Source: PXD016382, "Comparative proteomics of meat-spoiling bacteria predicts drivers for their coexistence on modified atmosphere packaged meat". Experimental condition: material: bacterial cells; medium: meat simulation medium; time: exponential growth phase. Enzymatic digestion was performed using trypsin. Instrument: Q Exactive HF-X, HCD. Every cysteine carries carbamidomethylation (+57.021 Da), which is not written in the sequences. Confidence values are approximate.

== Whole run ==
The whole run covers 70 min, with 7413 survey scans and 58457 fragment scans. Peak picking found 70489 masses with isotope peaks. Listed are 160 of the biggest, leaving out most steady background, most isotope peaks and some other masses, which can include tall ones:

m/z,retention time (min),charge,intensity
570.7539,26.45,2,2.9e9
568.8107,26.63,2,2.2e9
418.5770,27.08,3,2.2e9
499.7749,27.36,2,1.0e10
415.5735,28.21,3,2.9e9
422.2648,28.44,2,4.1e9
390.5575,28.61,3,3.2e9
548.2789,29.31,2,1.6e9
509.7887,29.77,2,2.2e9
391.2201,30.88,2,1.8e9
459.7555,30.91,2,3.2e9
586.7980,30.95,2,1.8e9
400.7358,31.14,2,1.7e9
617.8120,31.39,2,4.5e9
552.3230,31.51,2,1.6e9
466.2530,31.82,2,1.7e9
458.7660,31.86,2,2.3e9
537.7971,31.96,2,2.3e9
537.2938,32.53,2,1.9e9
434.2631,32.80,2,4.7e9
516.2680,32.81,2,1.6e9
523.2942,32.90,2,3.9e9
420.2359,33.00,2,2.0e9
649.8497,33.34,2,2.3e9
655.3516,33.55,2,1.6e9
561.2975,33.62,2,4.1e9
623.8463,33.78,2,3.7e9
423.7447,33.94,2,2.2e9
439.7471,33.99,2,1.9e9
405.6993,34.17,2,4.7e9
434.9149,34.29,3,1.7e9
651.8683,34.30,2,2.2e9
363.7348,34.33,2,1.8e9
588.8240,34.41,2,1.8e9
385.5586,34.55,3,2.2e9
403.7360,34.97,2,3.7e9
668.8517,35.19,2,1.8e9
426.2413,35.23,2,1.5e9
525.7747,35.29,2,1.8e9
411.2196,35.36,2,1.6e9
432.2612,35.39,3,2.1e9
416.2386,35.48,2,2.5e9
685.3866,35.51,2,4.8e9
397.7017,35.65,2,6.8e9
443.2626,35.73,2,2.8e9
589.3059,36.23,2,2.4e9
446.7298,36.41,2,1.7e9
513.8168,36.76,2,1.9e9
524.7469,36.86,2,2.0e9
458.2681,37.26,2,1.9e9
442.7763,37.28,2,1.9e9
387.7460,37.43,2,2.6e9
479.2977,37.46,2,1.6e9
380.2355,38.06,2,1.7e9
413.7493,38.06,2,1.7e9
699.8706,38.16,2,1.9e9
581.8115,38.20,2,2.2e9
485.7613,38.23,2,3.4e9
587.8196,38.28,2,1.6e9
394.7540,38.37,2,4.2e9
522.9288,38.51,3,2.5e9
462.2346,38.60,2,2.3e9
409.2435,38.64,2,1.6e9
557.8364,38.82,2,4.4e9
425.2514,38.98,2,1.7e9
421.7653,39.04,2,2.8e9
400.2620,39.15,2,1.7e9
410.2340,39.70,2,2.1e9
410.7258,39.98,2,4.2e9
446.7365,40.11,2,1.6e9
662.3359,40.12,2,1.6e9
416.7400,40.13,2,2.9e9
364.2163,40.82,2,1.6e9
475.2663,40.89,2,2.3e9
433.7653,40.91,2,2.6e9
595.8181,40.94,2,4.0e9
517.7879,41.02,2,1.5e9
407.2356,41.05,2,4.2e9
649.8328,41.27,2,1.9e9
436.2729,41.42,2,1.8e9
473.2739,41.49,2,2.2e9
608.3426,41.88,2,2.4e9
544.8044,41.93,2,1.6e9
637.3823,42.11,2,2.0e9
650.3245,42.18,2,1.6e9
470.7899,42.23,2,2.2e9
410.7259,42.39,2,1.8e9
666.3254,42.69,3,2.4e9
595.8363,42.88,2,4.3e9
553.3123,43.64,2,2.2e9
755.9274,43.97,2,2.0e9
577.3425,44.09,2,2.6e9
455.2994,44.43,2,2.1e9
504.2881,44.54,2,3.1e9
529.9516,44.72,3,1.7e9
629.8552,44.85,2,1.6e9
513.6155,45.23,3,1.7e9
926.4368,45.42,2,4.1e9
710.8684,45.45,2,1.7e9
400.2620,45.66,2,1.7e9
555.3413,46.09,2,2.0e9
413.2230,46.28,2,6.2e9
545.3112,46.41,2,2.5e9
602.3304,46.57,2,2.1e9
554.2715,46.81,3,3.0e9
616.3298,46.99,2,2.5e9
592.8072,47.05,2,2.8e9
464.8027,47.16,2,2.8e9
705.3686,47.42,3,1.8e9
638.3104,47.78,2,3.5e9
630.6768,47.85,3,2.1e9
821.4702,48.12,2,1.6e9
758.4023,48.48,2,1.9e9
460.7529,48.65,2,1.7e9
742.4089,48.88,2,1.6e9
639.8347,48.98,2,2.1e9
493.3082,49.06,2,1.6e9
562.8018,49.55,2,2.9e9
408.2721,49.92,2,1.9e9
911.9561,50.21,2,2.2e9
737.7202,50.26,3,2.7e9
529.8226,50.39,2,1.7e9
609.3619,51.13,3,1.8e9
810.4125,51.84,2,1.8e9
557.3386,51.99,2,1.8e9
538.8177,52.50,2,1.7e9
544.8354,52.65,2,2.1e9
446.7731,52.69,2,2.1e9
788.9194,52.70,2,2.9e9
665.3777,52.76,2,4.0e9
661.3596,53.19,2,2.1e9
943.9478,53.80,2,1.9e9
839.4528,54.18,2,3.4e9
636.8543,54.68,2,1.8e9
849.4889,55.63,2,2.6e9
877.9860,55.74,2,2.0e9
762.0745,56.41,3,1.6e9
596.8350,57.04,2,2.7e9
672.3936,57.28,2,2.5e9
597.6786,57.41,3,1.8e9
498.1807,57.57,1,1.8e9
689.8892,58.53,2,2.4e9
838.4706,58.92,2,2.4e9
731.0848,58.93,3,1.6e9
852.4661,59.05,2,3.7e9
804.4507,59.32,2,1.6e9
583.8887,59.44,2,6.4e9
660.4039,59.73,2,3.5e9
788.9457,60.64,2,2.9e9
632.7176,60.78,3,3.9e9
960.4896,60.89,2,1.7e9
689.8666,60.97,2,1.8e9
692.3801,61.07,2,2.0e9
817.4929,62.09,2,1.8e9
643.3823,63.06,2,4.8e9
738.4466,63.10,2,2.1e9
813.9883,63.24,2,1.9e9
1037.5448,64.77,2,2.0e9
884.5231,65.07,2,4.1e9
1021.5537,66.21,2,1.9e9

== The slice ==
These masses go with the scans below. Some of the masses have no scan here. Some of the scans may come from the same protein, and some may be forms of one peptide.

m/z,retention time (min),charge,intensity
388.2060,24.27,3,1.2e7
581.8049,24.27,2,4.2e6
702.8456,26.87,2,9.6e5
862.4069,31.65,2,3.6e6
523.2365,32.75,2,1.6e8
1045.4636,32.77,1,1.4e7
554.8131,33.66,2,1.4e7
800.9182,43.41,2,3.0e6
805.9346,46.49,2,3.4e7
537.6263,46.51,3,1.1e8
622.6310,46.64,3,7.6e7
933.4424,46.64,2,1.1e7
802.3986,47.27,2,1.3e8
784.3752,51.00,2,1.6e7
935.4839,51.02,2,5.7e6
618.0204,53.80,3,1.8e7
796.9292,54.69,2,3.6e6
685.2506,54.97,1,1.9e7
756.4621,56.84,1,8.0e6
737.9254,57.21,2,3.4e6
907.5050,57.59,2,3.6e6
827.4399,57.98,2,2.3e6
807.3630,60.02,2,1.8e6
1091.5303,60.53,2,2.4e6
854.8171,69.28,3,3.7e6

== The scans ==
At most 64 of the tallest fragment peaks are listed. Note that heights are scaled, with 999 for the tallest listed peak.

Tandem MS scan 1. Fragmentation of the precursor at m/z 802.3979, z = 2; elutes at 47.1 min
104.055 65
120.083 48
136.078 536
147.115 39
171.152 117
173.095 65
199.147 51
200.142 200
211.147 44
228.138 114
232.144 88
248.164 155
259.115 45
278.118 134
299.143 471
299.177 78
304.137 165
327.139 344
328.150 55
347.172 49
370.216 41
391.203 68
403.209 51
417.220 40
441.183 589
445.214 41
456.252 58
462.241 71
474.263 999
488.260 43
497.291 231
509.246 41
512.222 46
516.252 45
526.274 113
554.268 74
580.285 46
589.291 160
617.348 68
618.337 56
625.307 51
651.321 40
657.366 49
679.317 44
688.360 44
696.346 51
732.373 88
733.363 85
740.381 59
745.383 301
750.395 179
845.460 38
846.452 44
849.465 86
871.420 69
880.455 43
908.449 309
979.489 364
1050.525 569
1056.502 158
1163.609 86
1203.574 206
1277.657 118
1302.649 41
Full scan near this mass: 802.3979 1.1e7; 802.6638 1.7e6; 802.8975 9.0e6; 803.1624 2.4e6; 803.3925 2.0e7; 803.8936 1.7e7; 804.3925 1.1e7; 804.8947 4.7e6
Candidates, best first:
1) YYNIAAYGVDPETK (very high)
Matched peaks: 136.078 is immonium Y, 147.115 is y1, 200.142 is internal-NI-CO, 228.138 is internal-NI, 248.164 is y2, 278.118 is internal-YN, 299.143 is a2, 299.177 is internal-NIA, 327.139 is b2, 370.216 is internal-NIAA, 391.203 is internal-YNI, 441.183 is b3, 456.252 is y4-H2O, 462.241 is internal-YNIA, 474.263 is y4, 526.274 is a4, 554.268 is b4, 589.291 is y5, 625.307 is b5, 679.317 is b6-NH3, 688.360 is y6, 696.346 is b6, 745.383 is y7, 908.449 is y8, 979.489 is y9, 1050.525 is y10, 1163.609 is y11, 1277.657 is y12
Apparently also in the isolation window: TAMVFGQMNEPPGAR [z=2] - 173.095 is b2, 304.137 is b3, 403.209 is b4, 497.291 is y5, 740.381 is y7, 871.420 is y8, 1056.502 is y10, 1203.574 is y11, 1302.649 is y12

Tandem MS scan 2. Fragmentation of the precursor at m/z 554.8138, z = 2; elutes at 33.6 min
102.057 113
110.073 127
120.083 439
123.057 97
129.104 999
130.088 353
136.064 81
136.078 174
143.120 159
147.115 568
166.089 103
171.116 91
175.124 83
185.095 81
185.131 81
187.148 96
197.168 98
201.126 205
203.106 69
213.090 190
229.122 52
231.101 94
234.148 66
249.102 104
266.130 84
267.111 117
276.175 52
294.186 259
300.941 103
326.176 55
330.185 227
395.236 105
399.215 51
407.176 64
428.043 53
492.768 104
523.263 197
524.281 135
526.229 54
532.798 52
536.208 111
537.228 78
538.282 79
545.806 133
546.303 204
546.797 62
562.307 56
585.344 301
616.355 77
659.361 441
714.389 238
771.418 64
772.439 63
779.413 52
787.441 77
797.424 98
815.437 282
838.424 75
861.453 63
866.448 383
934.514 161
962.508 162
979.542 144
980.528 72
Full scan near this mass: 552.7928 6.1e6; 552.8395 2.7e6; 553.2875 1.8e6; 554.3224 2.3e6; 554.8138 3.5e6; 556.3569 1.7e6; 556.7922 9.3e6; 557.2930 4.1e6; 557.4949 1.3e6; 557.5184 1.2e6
Candidates, best first:
1) RVLTDETFK (very high)
Matched peaks: 102.057 is immonium E, 120.083 is immonium F, 129.104 is y1-H2O, 130.088 is y1-NH3, 147.115 is y1, 276.175 is y2-H2O, 294.186 is y2, 395.236 is y3, 399.215 is b7-H2O²⁺, 524.281 is y4, 545.806 is prec-H2O²⁺, 546.303 is prec-NH3²⁺, 585.344 is b5, 714.389 is b6, 787.441 is a7, 797.424 is b7-H2O, 815.437 is b7, 934.514 is a8, 962.508 is b8
Apparently also in the isolation window: KISYGVGVER [z=2] - 175.124 is y1, 616.355 is y6, 779.413 is y7, 866.448 is y8, 979.542 is y9

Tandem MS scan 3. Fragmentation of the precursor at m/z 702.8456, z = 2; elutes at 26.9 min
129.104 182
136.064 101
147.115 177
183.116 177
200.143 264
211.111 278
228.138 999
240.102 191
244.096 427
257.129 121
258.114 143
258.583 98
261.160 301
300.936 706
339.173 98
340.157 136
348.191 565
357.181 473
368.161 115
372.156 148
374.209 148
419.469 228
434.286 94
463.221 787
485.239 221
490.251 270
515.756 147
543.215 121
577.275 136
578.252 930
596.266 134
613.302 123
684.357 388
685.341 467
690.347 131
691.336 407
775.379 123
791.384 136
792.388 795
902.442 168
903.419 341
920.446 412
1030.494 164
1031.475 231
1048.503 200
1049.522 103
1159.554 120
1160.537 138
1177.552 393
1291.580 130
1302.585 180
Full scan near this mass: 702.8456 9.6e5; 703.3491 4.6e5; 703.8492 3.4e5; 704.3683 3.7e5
Candidates, best first:
1) INEQQTIDN(deam)SNK (very high)
Matched peaks: 129.104 is y1-H2O, 147.115 is y1, 200.143 is a2, 211.111 is b2-NH3, 228.138 is b2, 240.102 is internal-EQ-H2O, 244.096 is internal-NE, 257.129 is internal-QQ, 258.114 is internal-EQ, 261.160 is y2, 339.173 is b3-H2O, 340.157 is b3-NH3, 348.191 is y3, 357.181 is b3, 372.156 is internal-NEQ, 463.221 is y4, 485.239 is b4, 515.756 is y9-H2O²⁺, 578.252 is y5, 596.266 is b5-NH3, 613.302 is b5, 691.336 is y6, 792.388 is y7, 902.442 is y8-H2O, 903.419 is y8-NH3, 920.446 is y8, 1030.494 is y9-H2O, 1031.475 is y9-NH3, 1048.503 is y9, 1159.554 is y10-H2O, 1160.537 is y10-NH3, 1177.552 is y10, 1291.580 is y11

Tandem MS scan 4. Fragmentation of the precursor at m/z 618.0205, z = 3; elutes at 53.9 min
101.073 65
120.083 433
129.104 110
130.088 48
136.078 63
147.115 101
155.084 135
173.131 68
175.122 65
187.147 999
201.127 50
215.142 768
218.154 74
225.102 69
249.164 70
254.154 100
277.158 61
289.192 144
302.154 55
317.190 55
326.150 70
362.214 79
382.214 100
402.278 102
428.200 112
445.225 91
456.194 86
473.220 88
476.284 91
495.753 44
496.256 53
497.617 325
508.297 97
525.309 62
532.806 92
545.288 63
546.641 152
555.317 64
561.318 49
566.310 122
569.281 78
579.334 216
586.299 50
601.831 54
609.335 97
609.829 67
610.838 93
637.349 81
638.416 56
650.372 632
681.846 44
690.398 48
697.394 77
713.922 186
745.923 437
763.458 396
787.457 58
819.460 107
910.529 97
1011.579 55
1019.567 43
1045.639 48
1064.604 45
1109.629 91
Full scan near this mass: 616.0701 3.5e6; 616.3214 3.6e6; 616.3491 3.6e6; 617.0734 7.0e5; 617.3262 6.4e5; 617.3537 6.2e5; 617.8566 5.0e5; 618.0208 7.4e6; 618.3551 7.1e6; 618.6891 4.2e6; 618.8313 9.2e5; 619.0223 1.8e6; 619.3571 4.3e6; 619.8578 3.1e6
Candidates, best first:
1) TLFPGVQGGPLM(ox)HVIAAK (high)
Matched peaks: 101.073 is immonium Q, 120.083 is immonium F, 129.104 is y1-H2O, 130.088 is y1-NH3, 147.115 is y1, 155.084 is internal-PG, 187.147 is a2, 201.127 is y2-NH3, 215.142 is b2, 218.154 is y2, 254.154 is internal-PGV, 289.192 is y3, 302.154 is internal-FPG, 362.214 is b3, 382.214 is internal-PGVQ, 402.278 is y4, 496.256 is internal-PGVQGG, 497.617 is y15³⁺, 546.641 is y16³⁺, 555.317 is y11²⁺, 610.838 is y12-NH3²⁺, 697.394 is y14²⁺, 713.922 is y15-CH4SO²⁺, 745.923 is y15²⁺, 787.457 is y16-CH4SO²⁺, 819.460 is y16²⁺, 1045.639 is y11-CH4SO, 1109.629 is y11

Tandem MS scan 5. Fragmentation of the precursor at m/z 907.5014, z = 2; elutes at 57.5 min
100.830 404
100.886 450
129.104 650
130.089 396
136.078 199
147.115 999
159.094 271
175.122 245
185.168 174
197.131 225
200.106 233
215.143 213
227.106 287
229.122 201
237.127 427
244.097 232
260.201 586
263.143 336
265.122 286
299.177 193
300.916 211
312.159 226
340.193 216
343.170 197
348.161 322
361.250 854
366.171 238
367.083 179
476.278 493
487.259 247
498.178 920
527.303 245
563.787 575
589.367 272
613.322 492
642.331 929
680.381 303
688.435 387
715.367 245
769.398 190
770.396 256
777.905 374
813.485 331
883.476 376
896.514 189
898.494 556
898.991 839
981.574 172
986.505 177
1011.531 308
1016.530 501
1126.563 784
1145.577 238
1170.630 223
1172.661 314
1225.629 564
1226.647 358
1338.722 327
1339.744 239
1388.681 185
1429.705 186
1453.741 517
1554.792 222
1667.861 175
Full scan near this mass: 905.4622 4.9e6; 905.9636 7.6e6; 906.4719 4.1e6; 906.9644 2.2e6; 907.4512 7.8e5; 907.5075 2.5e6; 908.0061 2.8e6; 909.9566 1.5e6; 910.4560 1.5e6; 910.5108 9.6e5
Candidates, best first:
1) RGEAIDQIQDVIDTIK (very high)
Matched peaks: 129.104 is y1-H2O, 130.089 is y1-NH3, 147.115 is y1, 197.131 is internal-TI-H2O, 215.143 is internal-TI, 229.122 is internal-ID, 244.097 is internal-DQ, 260.201 is y2, 361.250 is y3, 476.278 is y4, 527.303 is b5, 563.787 is b10²⁺, 589.367 is y5, 613.322 is b11²⁺, 642.331 is b6, 688.435 is y6, 769.398 is b14-NH3²⁺, 770.396 is b7, 777.905 is b14²⁺, 883.476 is b8, 898.494 is prec-H2O²⁺, 898.991 is prec-NH3²⁺, 1011.531 is b9, 1126.563 is b10, 1172.661 is y10, 1225.629 is b11, 1338.722 is b12, 1453.741 is b13, 1554.792 is b14

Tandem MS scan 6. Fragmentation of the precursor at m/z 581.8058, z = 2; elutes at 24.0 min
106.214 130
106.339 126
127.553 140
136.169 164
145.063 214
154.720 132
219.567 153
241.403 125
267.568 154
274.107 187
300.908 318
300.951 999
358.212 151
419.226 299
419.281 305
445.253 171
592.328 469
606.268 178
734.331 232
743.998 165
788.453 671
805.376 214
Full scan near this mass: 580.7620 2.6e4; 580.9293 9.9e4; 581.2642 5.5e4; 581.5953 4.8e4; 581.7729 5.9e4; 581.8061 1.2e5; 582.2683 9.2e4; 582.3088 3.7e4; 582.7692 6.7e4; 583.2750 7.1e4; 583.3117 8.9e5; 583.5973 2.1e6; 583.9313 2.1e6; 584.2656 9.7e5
Candidates, best first:
1) SGETPVPHPNK (very high)
Matched peaks: 145.063 is b2, 274.107 is b3, 358.212 is y3, 445.253 is y8²⁺, 592.328 is y5, 788.453 is y7

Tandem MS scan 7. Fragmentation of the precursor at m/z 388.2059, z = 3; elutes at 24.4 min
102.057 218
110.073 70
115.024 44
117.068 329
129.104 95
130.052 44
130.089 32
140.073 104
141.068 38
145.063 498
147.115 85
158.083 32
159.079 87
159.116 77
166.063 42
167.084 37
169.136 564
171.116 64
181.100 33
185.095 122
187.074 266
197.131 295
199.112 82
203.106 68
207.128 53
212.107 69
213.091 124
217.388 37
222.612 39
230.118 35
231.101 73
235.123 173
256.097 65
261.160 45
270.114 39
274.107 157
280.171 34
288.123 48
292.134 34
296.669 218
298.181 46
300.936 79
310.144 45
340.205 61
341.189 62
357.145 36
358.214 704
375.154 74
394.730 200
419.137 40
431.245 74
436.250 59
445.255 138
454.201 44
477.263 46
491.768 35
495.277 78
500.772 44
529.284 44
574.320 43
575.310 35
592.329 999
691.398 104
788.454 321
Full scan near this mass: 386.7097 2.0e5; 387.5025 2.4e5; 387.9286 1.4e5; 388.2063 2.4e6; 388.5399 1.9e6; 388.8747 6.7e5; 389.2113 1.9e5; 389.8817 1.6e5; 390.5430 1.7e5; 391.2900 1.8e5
Same neutral mass as scan 6, in a different charge state and at about the same time. Shared peaks include that scan's b2, b3, y3, y5, y7 and y8²⁺.
Candidates, best first:
1) SGETPVPHPNK (very high)
Matched peaks: 102.057 is immonium E, 110.073 is immonium H, 117.068 is a2, 129.104 is y1-H2O, 130.089 is y1-NH3, 145.063 is b2, 147.115 is y1, 159.079 is internal-GE-CO, 169.136 is internal-PV-CO, 171.116 is internal-TP-CO, 181.100 is internal-TP-H2O, 187.074 is internal-GE, 197.131 is internal-PV, 199.112 is internal-TP, 203.106 is internal-ET-CO, 207.128 is internal-PH-CO, 212.107 is internal-PN, 213.091 is internal-ET-H2O, 231.101 is internal-ET, 235.123 is internal-PH, 256.097 is b3-H2O, 261.160 is y2, 270.114 is internal-GET-H2O, 274.107 is b3, 280.171 is internal-TPV-H2O, 288.123 is internal-GET, 296.669 is y5²⁺, 298.181 is internal-TPV, 340.205 is y3-H2O, 341.189 is y3-NH3, 357.145 is b4-H2O, 358.214 is y3, 375.154 is b4, 394.730 is y7²⁺, 431.245 is internal-PVPH, 436.250 is y8-H2O²⁺, 445.255 is y8²⁺, 454.201 is b5-H2O, 477.263 is y4-H2O, 495.277 is y4, 500.772 is y9-H2O²⁺, 529.284 is y10-H2O²⁺, 592.329 is y5, 691.398 is y6, 788.454 is y7

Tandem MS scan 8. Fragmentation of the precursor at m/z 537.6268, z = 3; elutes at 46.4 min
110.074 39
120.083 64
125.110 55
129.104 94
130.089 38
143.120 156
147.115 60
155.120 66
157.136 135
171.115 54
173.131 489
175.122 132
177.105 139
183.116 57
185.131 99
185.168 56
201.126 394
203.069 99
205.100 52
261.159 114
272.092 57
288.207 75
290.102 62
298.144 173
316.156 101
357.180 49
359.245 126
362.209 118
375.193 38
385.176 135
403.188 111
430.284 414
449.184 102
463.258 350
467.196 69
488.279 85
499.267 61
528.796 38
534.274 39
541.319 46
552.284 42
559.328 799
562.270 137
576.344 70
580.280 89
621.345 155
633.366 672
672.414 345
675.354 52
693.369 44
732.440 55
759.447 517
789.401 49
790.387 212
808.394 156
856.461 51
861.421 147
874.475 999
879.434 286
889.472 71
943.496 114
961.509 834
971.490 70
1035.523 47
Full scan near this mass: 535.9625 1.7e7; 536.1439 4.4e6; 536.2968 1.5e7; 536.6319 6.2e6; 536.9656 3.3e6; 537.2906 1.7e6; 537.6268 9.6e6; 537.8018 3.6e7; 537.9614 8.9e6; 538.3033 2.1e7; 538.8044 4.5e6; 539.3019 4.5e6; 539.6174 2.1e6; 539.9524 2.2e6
Candidates, best first:
1) EAEHILDAVGITTNK (very high)
Matched peaks: 110.074 is immonium H, 129.104 is y1-H2O, 130.089 is y1-NH3, 147.115 is y1, 261.159 is y2, 362.209 is y3, 449.184 is b4-H2O, 463.258 is y4, 467.196 is b4, 552.284 is a5, 562.270 is b5-H2O, 576.344 is y5, 580.280 is b5, 633.366 is y6, 675.354 is b6-H2O, 693.369 is b6, 732.440 is y7, 790.387 is b7-H2O, 808.394 is b7, 861.421 is b8-H2O, 879.434 is b8, 1035.523 is b10
Apparently also in the isolation window: LSDSLEAALR [z=2] - 175.122 is y1, 201.126 is b2, 288.207 is y2, 316.156 is b3, 359.245 is y3, 403.188 is b4, 430.284 is y4, 559.328 is y5, 672.414 is y6, 759.447 is y7, 874.475 is y8, 961.509 is y9

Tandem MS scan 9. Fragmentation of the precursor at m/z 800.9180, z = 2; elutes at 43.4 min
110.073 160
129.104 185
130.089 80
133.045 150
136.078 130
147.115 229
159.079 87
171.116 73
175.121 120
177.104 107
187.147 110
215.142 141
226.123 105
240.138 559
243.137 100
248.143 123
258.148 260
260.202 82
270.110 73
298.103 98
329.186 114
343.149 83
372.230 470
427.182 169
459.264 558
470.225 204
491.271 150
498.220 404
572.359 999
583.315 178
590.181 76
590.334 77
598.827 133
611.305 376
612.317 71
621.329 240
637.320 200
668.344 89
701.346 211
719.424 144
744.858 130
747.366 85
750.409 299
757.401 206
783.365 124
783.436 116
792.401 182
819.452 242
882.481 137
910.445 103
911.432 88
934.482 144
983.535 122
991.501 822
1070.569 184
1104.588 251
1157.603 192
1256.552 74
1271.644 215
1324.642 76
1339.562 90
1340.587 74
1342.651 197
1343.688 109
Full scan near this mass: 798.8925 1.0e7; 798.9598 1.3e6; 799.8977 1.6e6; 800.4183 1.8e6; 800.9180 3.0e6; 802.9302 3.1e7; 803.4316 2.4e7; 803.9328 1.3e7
Candidates, best first:
1) GTVANSSTYFISPQK as its M+1 isotope (very high)
Matched peaks: 129.104 is y1-H2O, 130.089 is y1-NH3, 136.078 is immonium Y, 147.115 is y1, 159.079 is b2, 240.138 is b3-H2O, 258.148 is b3, 329.186 is b4, 372.230 is y3, 459.264 is y4, 719.424 is y6, 882.481 is y7, 983.535 is y8, 1070.569 is y9, 1157.603 is y10, 1271.644 is y11

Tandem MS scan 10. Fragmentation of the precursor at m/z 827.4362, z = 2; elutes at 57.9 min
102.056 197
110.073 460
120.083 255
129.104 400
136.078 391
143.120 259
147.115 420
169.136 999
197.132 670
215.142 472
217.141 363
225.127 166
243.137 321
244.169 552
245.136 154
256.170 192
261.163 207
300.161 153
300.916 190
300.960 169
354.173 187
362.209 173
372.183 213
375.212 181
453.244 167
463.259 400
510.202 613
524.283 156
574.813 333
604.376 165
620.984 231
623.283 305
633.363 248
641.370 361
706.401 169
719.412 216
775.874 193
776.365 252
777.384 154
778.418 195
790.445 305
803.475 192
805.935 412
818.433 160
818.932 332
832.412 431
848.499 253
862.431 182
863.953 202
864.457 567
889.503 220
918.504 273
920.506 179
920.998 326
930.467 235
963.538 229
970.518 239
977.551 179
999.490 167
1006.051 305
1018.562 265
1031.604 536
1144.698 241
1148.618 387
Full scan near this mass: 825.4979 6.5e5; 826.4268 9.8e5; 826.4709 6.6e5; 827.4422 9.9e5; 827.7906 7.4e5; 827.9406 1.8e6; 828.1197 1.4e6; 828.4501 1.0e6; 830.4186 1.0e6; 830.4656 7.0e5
Against scan 8, this peptide measures about 43.00 Da heavier. Recurring here: scan 8's y1, y2, y3, y4 and y6. Moved by the same mass: that scan's b4 to 510.202, b5 to 623.283.
Candidates, best first:
1) (carb)-EAEHILDAVGITTNK (low)
Matched peaks: 102.056 is immonium E, 110.073 is immonium H, 129.104 is y1-H2O, 147.115 is y1, 261.163 is y2, 362.209 is y3, 463.259 is y4, 510.202 is b4, 623.283 is b5, 633.363 is y6, 641.370 is y12²⁺, 803.475 is y8, 818.433 is prec-H2O²⁺, 818.932 is prec-NH3²⁺, 918.504 is y9

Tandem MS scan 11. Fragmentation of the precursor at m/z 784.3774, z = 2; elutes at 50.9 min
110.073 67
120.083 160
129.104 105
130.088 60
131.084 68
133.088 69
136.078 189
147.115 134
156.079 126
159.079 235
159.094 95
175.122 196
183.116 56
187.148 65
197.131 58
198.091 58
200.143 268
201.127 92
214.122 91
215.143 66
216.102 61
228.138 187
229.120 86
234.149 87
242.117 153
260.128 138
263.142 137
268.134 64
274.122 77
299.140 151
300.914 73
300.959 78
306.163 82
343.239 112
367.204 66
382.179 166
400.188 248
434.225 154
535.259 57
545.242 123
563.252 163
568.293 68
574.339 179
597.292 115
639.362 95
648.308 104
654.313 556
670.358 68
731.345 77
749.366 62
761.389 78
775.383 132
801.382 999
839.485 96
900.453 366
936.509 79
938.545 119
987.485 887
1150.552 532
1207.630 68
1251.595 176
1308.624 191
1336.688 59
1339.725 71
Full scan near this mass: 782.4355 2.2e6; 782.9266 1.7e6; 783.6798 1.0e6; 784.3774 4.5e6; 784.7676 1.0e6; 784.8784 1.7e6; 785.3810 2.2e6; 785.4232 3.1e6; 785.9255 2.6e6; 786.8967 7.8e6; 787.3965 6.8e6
Candidates, best first:
1) TGTGTYSVFGYQMR (very high)
Matched peaks: 120.083 is immonium F, 131.084 is a2, 136.078 is immonium Y, 159.079 is b2, 175.122 is y1, 198.091 is internal-GTG-H2O, 216.102 is internal-GTG, 242.117 is b3-H2O, 260.128 is b3, 299.140 is b4-H2O, 306.163 is y2, 400.188 is b5-H2O, 434.225 is y3, 563.252 is b6-H2O, 597.292 is y4, 654.313 is y5, 749.366 is b8-H2O, 801.382 is y6, 900.453 is y7, 987.485 is y8, 1150.552 is y9, 1251.595 is y10, 1308.624 is y11

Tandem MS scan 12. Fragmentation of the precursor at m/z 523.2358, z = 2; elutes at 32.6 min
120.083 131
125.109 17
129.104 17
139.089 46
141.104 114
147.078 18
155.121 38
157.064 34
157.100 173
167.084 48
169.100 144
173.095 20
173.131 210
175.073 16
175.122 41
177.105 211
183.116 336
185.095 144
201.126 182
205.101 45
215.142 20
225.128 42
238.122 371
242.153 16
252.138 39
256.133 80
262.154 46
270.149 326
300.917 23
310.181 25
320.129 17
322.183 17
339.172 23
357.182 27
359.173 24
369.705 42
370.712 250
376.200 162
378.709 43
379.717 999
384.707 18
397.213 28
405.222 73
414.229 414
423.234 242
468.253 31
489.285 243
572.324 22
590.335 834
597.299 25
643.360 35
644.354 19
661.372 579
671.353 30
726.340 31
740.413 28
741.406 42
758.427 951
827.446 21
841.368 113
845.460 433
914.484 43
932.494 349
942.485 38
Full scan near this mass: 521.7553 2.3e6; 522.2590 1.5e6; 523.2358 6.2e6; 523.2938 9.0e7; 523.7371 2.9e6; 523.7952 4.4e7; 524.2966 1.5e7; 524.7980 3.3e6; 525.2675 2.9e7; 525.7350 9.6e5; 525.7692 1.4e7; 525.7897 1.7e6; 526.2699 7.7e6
Candidates, best first:
1) GFDEEASYK (high)
Matched peaks: 120.083 is immonium F, 129.104 is y1-H2O, 177.105 is a2, 205.101 is b2, 310.181 is y2, 320.129 is b3, 397.213 is y3, 468.253 is y4, 597.299 is y5, 726.340 is y6, 841.368 is y7
Apparently also in the isolation window: LSSPATLNSR [z=2] - 175.122 is y1, 201.126 is b2, 262.154 is y2, 376.200 is y3, 489.285 is y4, 590.335 is y5, 661.372 is y6, 758.427 is y7, 845.460 is y8, 932.494 is y9

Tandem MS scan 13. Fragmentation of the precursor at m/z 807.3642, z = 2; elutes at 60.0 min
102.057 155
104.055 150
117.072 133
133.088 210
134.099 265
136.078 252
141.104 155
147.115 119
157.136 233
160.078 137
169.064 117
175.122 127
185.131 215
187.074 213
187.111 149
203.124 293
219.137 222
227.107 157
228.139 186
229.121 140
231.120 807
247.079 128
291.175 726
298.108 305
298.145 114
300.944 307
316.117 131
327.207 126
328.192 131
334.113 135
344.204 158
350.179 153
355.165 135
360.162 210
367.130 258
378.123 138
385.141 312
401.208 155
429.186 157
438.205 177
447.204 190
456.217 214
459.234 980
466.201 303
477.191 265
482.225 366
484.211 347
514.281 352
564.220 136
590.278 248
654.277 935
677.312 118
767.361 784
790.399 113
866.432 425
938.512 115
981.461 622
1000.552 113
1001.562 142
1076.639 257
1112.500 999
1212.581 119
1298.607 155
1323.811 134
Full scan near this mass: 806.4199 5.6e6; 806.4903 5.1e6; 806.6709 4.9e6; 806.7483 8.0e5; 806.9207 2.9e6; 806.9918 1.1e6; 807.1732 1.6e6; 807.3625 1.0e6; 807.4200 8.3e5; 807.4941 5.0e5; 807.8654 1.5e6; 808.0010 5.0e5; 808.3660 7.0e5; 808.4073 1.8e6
Candidates, best first:
1) EGESVMDVLGDFCR (very high)
Matched peaks: 102.057 is a1, 104.055 is immonium M, 169.064 is b2-H2O, 175.122 is y1, 187.074 is b2, 298.108 is b3-H2O, 316.117 is b3, 328.192 is internal-DVL, 385.141 is b4-H2O, 459.234 is internal-MDVL, 482.225 is y3, 484.211 is b5-H2O, 654.277 is y5, 767.361 is y6, 866.432 is y7, 981.461 is y8, 1112.500 is y9, 1298.607 is y11

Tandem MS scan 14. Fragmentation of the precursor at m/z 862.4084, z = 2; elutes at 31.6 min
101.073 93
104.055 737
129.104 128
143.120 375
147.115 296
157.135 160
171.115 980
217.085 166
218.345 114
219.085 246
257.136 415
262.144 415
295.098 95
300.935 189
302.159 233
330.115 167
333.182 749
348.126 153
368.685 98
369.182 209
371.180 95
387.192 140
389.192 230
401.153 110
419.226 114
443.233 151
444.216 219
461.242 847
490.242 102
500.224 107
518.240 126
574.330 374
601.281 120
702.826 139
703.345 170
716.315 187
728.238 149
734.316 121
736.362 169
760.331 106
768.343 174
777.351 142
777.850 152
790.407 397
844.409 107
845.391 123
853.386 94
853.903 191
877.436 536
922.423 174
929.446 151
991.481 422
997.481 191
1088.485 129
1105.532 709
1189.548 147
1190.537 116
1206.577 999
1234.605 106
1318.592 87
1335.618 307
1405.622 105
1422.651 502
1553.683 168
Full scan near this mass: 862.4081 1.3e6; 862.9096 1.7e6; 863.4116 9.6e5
Candidates, best first:
1) VAMSETNNSSEIQADK (very high)
Matched peaks: 101.073 is immonium Q, 104.055 is immonium M, 129.104 is y1-H2O, 143.120 is a2, 147.115 is y1, 171.115 is b2, 217.085 is internal-SE, 219.085 is internal-MS, 262.144 is y2, 302.159 is b3, 330.115 is internal-MSE-H2O, 333.182 is y3, 348.126 is internal-MSE, 371.180 is b4-H2O, 389.192 is b4, 443.233 is y4-H2O, 444.216 is y4-NH3, 461.242 is y4, 490.242 is a5, 500.224 is b5-H2O, 518.240 is b5, 574.330 is y5, 601.281 is b6-H2O, 702.826 is y13-H2O²⁺, 768.343 is y14-H2O²⁺, 777.351 is y14²⁺, 777.850 is y14²⁺ isotope, 790.407 is y7, 853.903 is prec-NH3²⁺, 877.436 is y8, 991.481 is y9, 1088.485 is y10-NH3, 1105.532 is y10, 1189.548 is y11-NH3, 1206.577 is y11, 1318.592 is y12-NH3, 1335.618 is y12, 1405.622 is y13-NH3, 1422.651 is y13, 1553.683 is y14

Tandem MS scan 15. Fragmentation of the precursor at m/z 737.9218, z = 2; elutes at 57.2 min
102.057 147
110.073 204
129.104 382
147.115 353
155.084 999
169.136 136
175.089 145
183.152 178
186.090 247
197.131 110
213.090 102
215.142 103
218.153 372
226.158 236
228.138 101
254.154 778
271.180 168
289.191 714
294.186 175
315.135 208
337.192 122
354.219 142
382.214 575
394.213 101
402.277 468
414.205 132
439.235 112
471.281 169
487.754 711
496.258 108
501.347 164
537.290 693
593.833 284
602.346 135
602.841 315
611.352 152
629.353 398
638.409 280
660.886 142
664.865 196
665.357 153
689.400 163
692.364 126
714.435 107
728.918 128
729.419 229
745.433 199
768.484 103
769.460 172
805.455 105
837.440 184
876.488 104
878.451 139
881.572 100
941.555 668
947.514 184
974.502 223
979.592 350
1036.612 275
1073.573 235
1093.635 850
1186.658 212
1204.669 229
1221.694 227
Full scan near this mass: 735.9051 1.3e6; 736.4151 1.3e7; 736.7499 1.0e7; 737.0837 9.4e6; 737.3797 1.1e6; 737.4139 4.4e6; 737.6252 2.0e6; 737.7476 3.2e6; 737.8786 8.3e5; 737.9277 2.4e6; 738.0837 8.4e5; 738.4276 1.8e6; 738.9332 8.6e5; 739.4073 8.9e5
Relative to scan 4, this peptide measures about 377.21 Da lighter. Recurring here: scan 4's y1, y2, y3 and y4.
Candidates, best first:
1) PGVQGGPLMHVIAAK (very high)
Matched peaks: 110.073 is immonium H, 129.104 is y1-H2O, 147.115 is y1, 155.084 is b2, 186.090 is internal-QG, 218.153 is y2, 226.158 is a3, 228.138 is internal-VQ, 254.154 is b3, 271.180 is y3-H2O, 289.191 is y3, 354.219 is a4, 382.214 is b4, 402.277 is y4, 439.235 is b5, 487.754 is b10²⁺, 496.258 is b6, 501.347 is y5, 537.290 is b11²⁺, 593.833 is b12²⁺, 602.841 is y12-NH3²⁺, 611.352 is y12²⁺, 629.353 is b13²⁺, 638.409 is y6, 660.886 is y13²⁺, 664.865 is b14²⁺, 689.400 is y14²⁺, 728.918 is prec-H2O²⁺, 837.440 is b9, 974.502 is b10, 979.592 is y9, 1036.612 is y10, 1073.573 is b11, 1093.635 is y11, 1186.658 is b12, 1204.669 is y12-NH3, 1221.694 is y12

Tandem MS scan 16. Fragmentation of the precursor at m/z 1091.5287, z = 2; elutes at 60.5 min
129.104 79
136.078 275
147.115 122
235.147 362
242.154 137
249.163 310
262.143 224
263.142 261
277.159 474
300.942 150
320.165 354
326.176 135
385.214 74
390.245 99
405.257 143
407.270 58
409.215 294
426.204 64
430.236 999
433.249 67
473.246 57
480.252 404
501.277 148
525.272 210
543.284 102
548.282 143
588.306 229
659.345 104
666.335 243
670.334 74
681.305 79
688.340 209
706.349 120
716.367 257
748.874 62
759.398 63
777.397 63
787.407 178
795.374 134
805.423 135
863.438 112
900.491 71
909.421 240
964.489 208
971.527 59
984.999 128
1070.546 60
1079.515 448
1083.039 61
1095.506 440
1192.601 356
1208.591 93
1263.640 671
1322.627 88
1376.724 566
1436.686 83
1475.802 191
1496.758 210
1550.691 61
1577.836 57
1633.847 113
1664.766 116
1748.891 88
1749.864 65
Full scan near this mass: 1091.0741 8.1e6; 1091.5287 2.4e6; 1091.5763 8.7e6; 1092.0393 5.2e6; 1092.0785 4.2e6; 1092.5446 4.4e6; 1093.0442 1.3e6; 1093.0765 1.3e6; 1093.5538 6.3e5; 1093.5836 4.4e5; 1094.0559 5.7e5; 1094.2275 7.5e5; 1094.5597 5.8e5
Candidates, best first:
1) YLLQNNNNIWNEWAFDK (high)
Matched peaks: 129.104 is y1-H2O, 136.078 is immonium Y, 147.115 is y1, 249.163 is a2, 262.143 is y2, 277.159 is b2, 390.245 is b3, 409.215 is y3, 480.252 is y4, 501.277 is b4-NH3, 666.335 is y5, 795.374 is y6, 909.421 is y7, 1070.546 is b9-NH3, 1095.506 is y8, 1208.591 is y9, 1322.627 is y10, 1436.686 is y11, 1664.766 is y13
Apparently also in the isolation window: YVGLDGTVIAIDTFGASAPGEK [z=2] - 263.142 is b2, 320.165 is b3, 430.236 is y4, 433.249 is b4, 548.282 is b5, 588.306 is y6, 659.345 is y7, 706.349 is b7, 716.367 is y8, 805.423 is b8, 863.438 is y9, 964.489 is y10, 1079.515 is y11, 1192.601 is y12, 1263.640 is y13, 1376.724 is y14, 1475.802 is y15, 1748.891 is y18

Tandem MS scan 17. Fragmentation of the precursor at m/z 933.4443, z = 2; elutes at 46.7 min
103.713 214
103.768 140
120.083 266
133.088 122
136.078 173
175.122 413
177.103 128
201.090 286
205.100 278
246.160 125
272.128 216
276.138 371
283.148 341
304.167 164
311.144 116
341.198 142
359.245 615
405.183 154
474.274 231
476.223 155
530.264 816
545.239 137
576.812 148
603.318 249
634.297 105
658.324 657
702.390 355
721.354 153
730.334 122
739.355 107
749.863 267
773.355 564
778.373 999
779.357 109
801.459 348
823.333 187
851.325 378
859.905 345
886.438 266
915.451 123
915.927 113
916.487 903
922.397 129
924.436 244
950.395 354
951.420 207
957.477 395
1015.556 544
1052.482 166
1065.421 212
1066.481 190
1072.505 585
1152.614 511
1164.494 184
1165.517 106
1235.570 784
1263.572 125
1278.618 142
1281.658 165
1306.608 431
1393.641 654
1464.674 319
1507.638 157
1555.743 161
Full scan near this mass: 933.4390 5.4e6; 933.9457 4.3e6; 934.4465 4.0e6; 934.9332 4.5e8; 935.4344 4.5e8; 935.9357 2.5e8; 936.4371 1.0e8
Candidates, best first:
1) FYGGCEHVDVVEDIAR (very high)
Matched peaks: 120.083 is immonium F, 136.078 is immonium Y, 175.122 is y1, 246.160 is y2, 283.148 is a2, 311.144 is b2, 359.245 is y3, 474.274 is y4, 576.812 is y10²⁺, 603.318 is y5, 702.390 is y6, 721.354 is y12²⁺, 749.863 is y13²⁺, 778.373 is y14²⁺, 801.459 is y7, 823.333 is a7, 851.325 is b7, 859.905 is y15²⁺, 916.487 is y8, 922.397 is a8, 924.436 is prec-H2O²⁺, 950.395 is b8, 1015.556 is y9, 1065.421 is b9, 1152.614 is y10, 1164.494 is b10, 1235.570 is a11, 1263.572 is b11, 1281.658 is y11, 1507.638 is b13, 1555.743 is y14

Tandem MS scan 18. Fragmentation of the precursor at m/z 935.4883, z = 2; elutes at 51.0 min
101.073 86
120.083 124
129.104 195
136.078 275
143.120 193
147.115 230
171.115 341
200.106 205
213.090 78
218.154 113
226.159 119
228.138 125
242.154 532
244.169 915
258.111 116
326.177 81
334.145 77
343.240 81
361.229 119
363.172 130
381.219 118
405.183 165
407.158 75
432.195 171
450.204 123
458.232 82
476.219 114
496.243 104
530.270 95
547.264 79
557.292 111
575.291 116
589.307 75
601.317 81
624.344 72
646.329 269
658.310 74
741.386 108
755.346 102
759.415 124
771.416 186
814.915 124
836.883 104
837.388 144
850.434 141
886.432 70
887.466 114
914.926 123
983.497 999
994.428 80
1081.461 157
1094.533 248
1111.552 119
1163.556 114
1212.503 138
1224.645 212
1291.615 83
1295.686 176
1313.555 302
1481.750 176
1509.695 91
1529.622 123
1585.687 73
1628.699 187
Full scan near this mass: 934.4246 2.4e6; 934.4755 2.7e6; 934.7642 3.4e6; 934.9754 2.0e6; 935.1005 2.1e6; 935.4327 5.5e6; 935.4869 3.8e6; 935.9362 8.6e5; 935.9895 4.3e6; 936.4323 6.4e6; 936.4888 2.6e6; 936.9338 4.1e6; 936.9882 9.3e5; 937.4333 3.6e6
Candidates, best first:
1) AVAFGEALQPDFKDYAK (very high)
Matched peaks: 101.073 is immonium Q, 120.083 is immonium F, 129.104 is y1-H2O, 136.078 is immonium Y, 143.120 is a2, 147.115 is y1, 171.115 is b2, 213.090 is internal-PD, 218.154 is y2, 242.154 is b3, 258.111 is internal-GEA, 334.145 is internal-FGE, 381.219 is y3, 405.183 is internal-AFGE, 496.243 is y4, 575.291 is b6, 624.344 is y5, 646.329 is b7, 759.415 is b8, 771.416 is y6, 814.915 is y14²⁺, 850.434 is y15²⁺, 983.497 is y8, 1094.533 is y9-NH3, 1111.552 is y9, 1224.645 is y10, 1295.686 is y11, 1481.750 is y13
Apparently also in the isolation window: ETLNVTMSEMDEEVSR [z=2] - 458.232 is b4, 994.428 is y8, 1081.461 is y9, 1212.503 is y10, 1313.555 is y11

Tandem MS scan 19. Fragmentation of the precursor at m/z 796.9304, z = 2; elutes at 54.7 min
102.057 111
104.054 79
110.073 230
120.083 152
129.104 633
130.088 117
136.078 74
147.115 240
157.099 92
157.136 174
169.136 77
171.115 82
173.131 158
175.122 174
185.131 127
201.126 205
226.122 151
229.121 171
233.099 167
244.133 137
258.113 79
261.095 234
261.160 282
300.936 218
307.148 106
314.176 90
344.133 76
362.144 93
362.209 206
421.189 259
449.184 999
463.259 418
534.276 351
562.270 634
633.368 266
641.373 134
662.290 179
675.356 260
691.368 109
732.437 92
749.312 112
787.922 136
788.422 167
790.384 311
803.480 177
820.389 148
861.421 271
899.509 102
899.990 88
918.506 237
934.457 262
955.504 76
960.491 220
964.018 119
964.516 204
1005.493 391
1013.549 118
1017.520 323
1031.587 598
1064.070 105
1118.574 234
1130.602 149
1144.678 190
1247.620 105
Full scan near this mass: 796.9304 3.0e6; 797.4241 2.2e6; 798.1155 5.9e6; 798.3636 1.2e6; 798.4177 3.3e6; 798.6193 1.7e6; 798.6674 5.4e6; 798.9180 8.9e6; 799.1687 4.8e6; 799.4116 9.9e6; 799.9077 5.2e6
Candidates, best first:
1) EAE(-h2o)HILDAVGITTNK (low)
2) E(-h2o)AEHILDAVGITTNK (low)
The site of the modification is ambiguous.
Matched peaks, taking the likeliest candidate: 102.057 is a1, 110.073 is immonium H, 129.104 is y1-H2O, 130.088 is y1-NH3, 147.115 is y1, 157.099 is internal-VG, 171.115 is internal-AV, 201.126 is internal-LD-CO, 229.121 is internal-LD, 244.133 is y2-NH3, 261.160 is y2, 362.209 is y3, 421.189 is a4, 449.184 is b4, 463.259 is y4, 534.276 is a5, 562.270 is b5, 633.368 is y6, 641.373 is y12²⁺, 675.356 is b6, 732.437 is y7, 787.922 is prec-H2O²⁺, 788.422 is prec-NH3²⁺, 790.384 is b7, 803.480 is y8, 861.421 is b8, 918.506 is y9, 960.491 is b9, 1017.520 is b10, 1031.587 is y10, 1130.602 is b11, 1144.678 is y11

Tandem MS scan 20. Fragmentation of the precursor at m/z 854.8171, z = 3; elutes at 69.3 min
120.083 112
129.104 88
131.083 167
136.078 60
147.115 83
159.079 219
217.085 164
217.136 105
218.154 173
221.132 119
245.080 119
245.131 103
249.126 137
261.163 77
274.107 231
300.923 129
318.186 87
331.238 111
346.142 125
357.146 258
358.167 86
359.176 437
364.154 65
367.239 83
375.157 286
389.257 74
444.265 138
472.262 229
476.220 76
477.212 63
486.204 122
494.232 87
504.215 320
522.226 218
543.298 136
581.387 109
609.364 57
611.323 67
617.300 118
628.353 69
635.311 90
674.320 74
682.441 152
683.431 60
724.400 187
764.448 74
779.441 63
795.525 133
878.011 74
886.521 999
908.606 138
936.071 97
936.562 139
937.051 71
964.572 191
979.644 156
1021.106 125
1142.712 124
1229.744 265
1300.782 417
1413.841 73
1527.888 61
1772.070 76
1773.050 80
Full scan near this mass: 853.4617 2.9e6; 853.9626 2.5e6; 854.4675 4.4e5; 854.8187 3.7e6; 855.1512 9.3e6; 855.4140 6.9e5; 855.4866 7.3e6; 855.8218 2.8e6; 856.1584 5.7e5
Candidates, best first:
1) SADTFLGVPFNIASYALLTHLIAK (very high)
Matched peaks: 120.083 is immonium F, 129.104 is y1-H2O, 131.083 is a2, 136.078 is immonium Y, 147.115 is y1, 159.079 is b2, 217.085 is internal-DT, 217.136 is internal-PF-CO, 218.154 is y2, 221.132 is internal-TF-CO, 245.131 is internal-PF, 249.126 is internal-TF, 261.163 is internal-FL, 274.107 is b3, 318.186 is internal-FLG, 331.238 is y3, 346.142 is internal-DTF-H2O, 357.146 is b4-H2O, 359.176 is internal-PFN, 364.154 is internal-DTF, 367.239 is internal-LGVP, 375.157 is b4, 389.257 is y7-H2O²⁺, 472.262 is internal-PFNI, 494.232 is a5, 504.215 is b5-H2O, 522.226 is b5, 543.298 is internal-PFNIA, 581.387 is y5, 617.300 is b6-H2O, 635.311 is b6, 674.320 is b7-H2O, 682.441 is y6, 764.448 is y14²⁺, 795.525 is y7, 878.011 is y16-NH3²⁺, 886.521 is y16²⁺, 908.606 is y8, 964.572 is y18²⁺, 979.644 is y9, 1021.106 is y19²⁺, 1142.712 is y10, 1229.744 is y11, 1300.782 is y12

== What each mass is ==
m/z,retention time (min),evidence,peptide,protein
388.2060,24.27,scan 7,SGETPVPHPNK,DUF4430 domain-containing protein (A0A1D2LEV9)
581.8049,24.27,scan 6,SGETPVPHPNK,DUF4430 domain-containing protein (A0A1D2LEV9)
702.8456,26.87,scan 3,INEQQTIDN(deam)SNK,DUF4430 domain-containing protein (A0A1D2LEV9)
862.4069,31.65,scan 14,VAMSETNNSSEIQADK,DUF4430 domain-containing protein (A0A1D2LEV9)
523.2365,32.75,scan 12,GFDEEASYK,glyA
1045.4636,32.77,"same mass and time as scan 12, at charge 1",GFDEEASYK,glyA
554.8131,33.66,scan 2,RVLTDETFK,thyA
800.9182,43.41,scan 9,GTVANSSTYFISPQK as its M+1 isotope,DUF4430 domain-containing protein (A0A1D2LEV9)
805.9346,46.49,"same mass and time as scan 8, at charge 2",EAEHILDAVGITTNK,glyA
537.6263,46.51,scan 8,EAEHILDAVGITTNK,glyA
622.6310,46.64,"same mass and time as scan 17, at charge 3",FYGGCEHVDVVEDIAR,glyA
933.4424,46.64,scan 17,FYGGCEHVDVVEDIAR,glyA
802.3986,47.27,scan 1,YYNIAAYGVDPETK,glyA
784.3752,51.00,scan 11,TGTGTYSVFGYQMR,thyA
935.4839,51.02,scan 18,AVAFGEALQPDFKDYAK,glyA
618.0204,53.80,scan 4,TLFPGVQGGPLM(ox)HVIAAK,glyA
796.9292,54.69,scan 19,EAE(-h2o)HILDAVGITTNK (site uncertain),glyA
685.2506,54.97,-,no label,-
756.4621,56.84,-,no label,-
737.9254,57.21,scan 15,PGVQGGPLMHVIAAK,glyA
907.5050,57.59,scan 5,RGEAIDQIQDVIDTIK,thyA
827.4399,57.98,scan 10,(carb)-EAEHILDAVGITTNK (uncertain),"glyA, if the peptide is right"
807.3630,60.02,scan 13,EGESVMDVLGDFCR,DUF4430 domain-containing protein (A0A1D2LEV9)
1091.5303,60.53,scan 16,YLLQNNNNIWNEWAFDK,thyA
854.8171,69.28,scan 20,SADTFLGVPFNIASYALLTHLIAK,thyA

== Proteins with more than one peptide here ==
- Scans 1, 4, 8, 12, 15, 17, 18 and 19: 7 peptides of Serine hydroxymethyltransferase (glyA, A0A1D2KDI9). These scans cover residues 60-75, 135-148, 249-283, 326-340 and 367-375 of its 411 residues. Scan 10 may belong here too.
- Scans 2, 5, 11, 16 and 20: 5 peptides of Thymidylate synthase (thyA, A0A1D2KV23). These scans cover residues 27-40, 76-92, 110-118, 160-175 and 222-245 of its 319 residues.
- Scans 3, 6, 7, 9, 13 and 14: 5 peptides of DUF4430 domain-containing protein (CNY62_07700, A0A1D2LEV9). These scans cover residues 31-46, 118-129, 139-149, 199-213 and 218-231 of its 303 residues.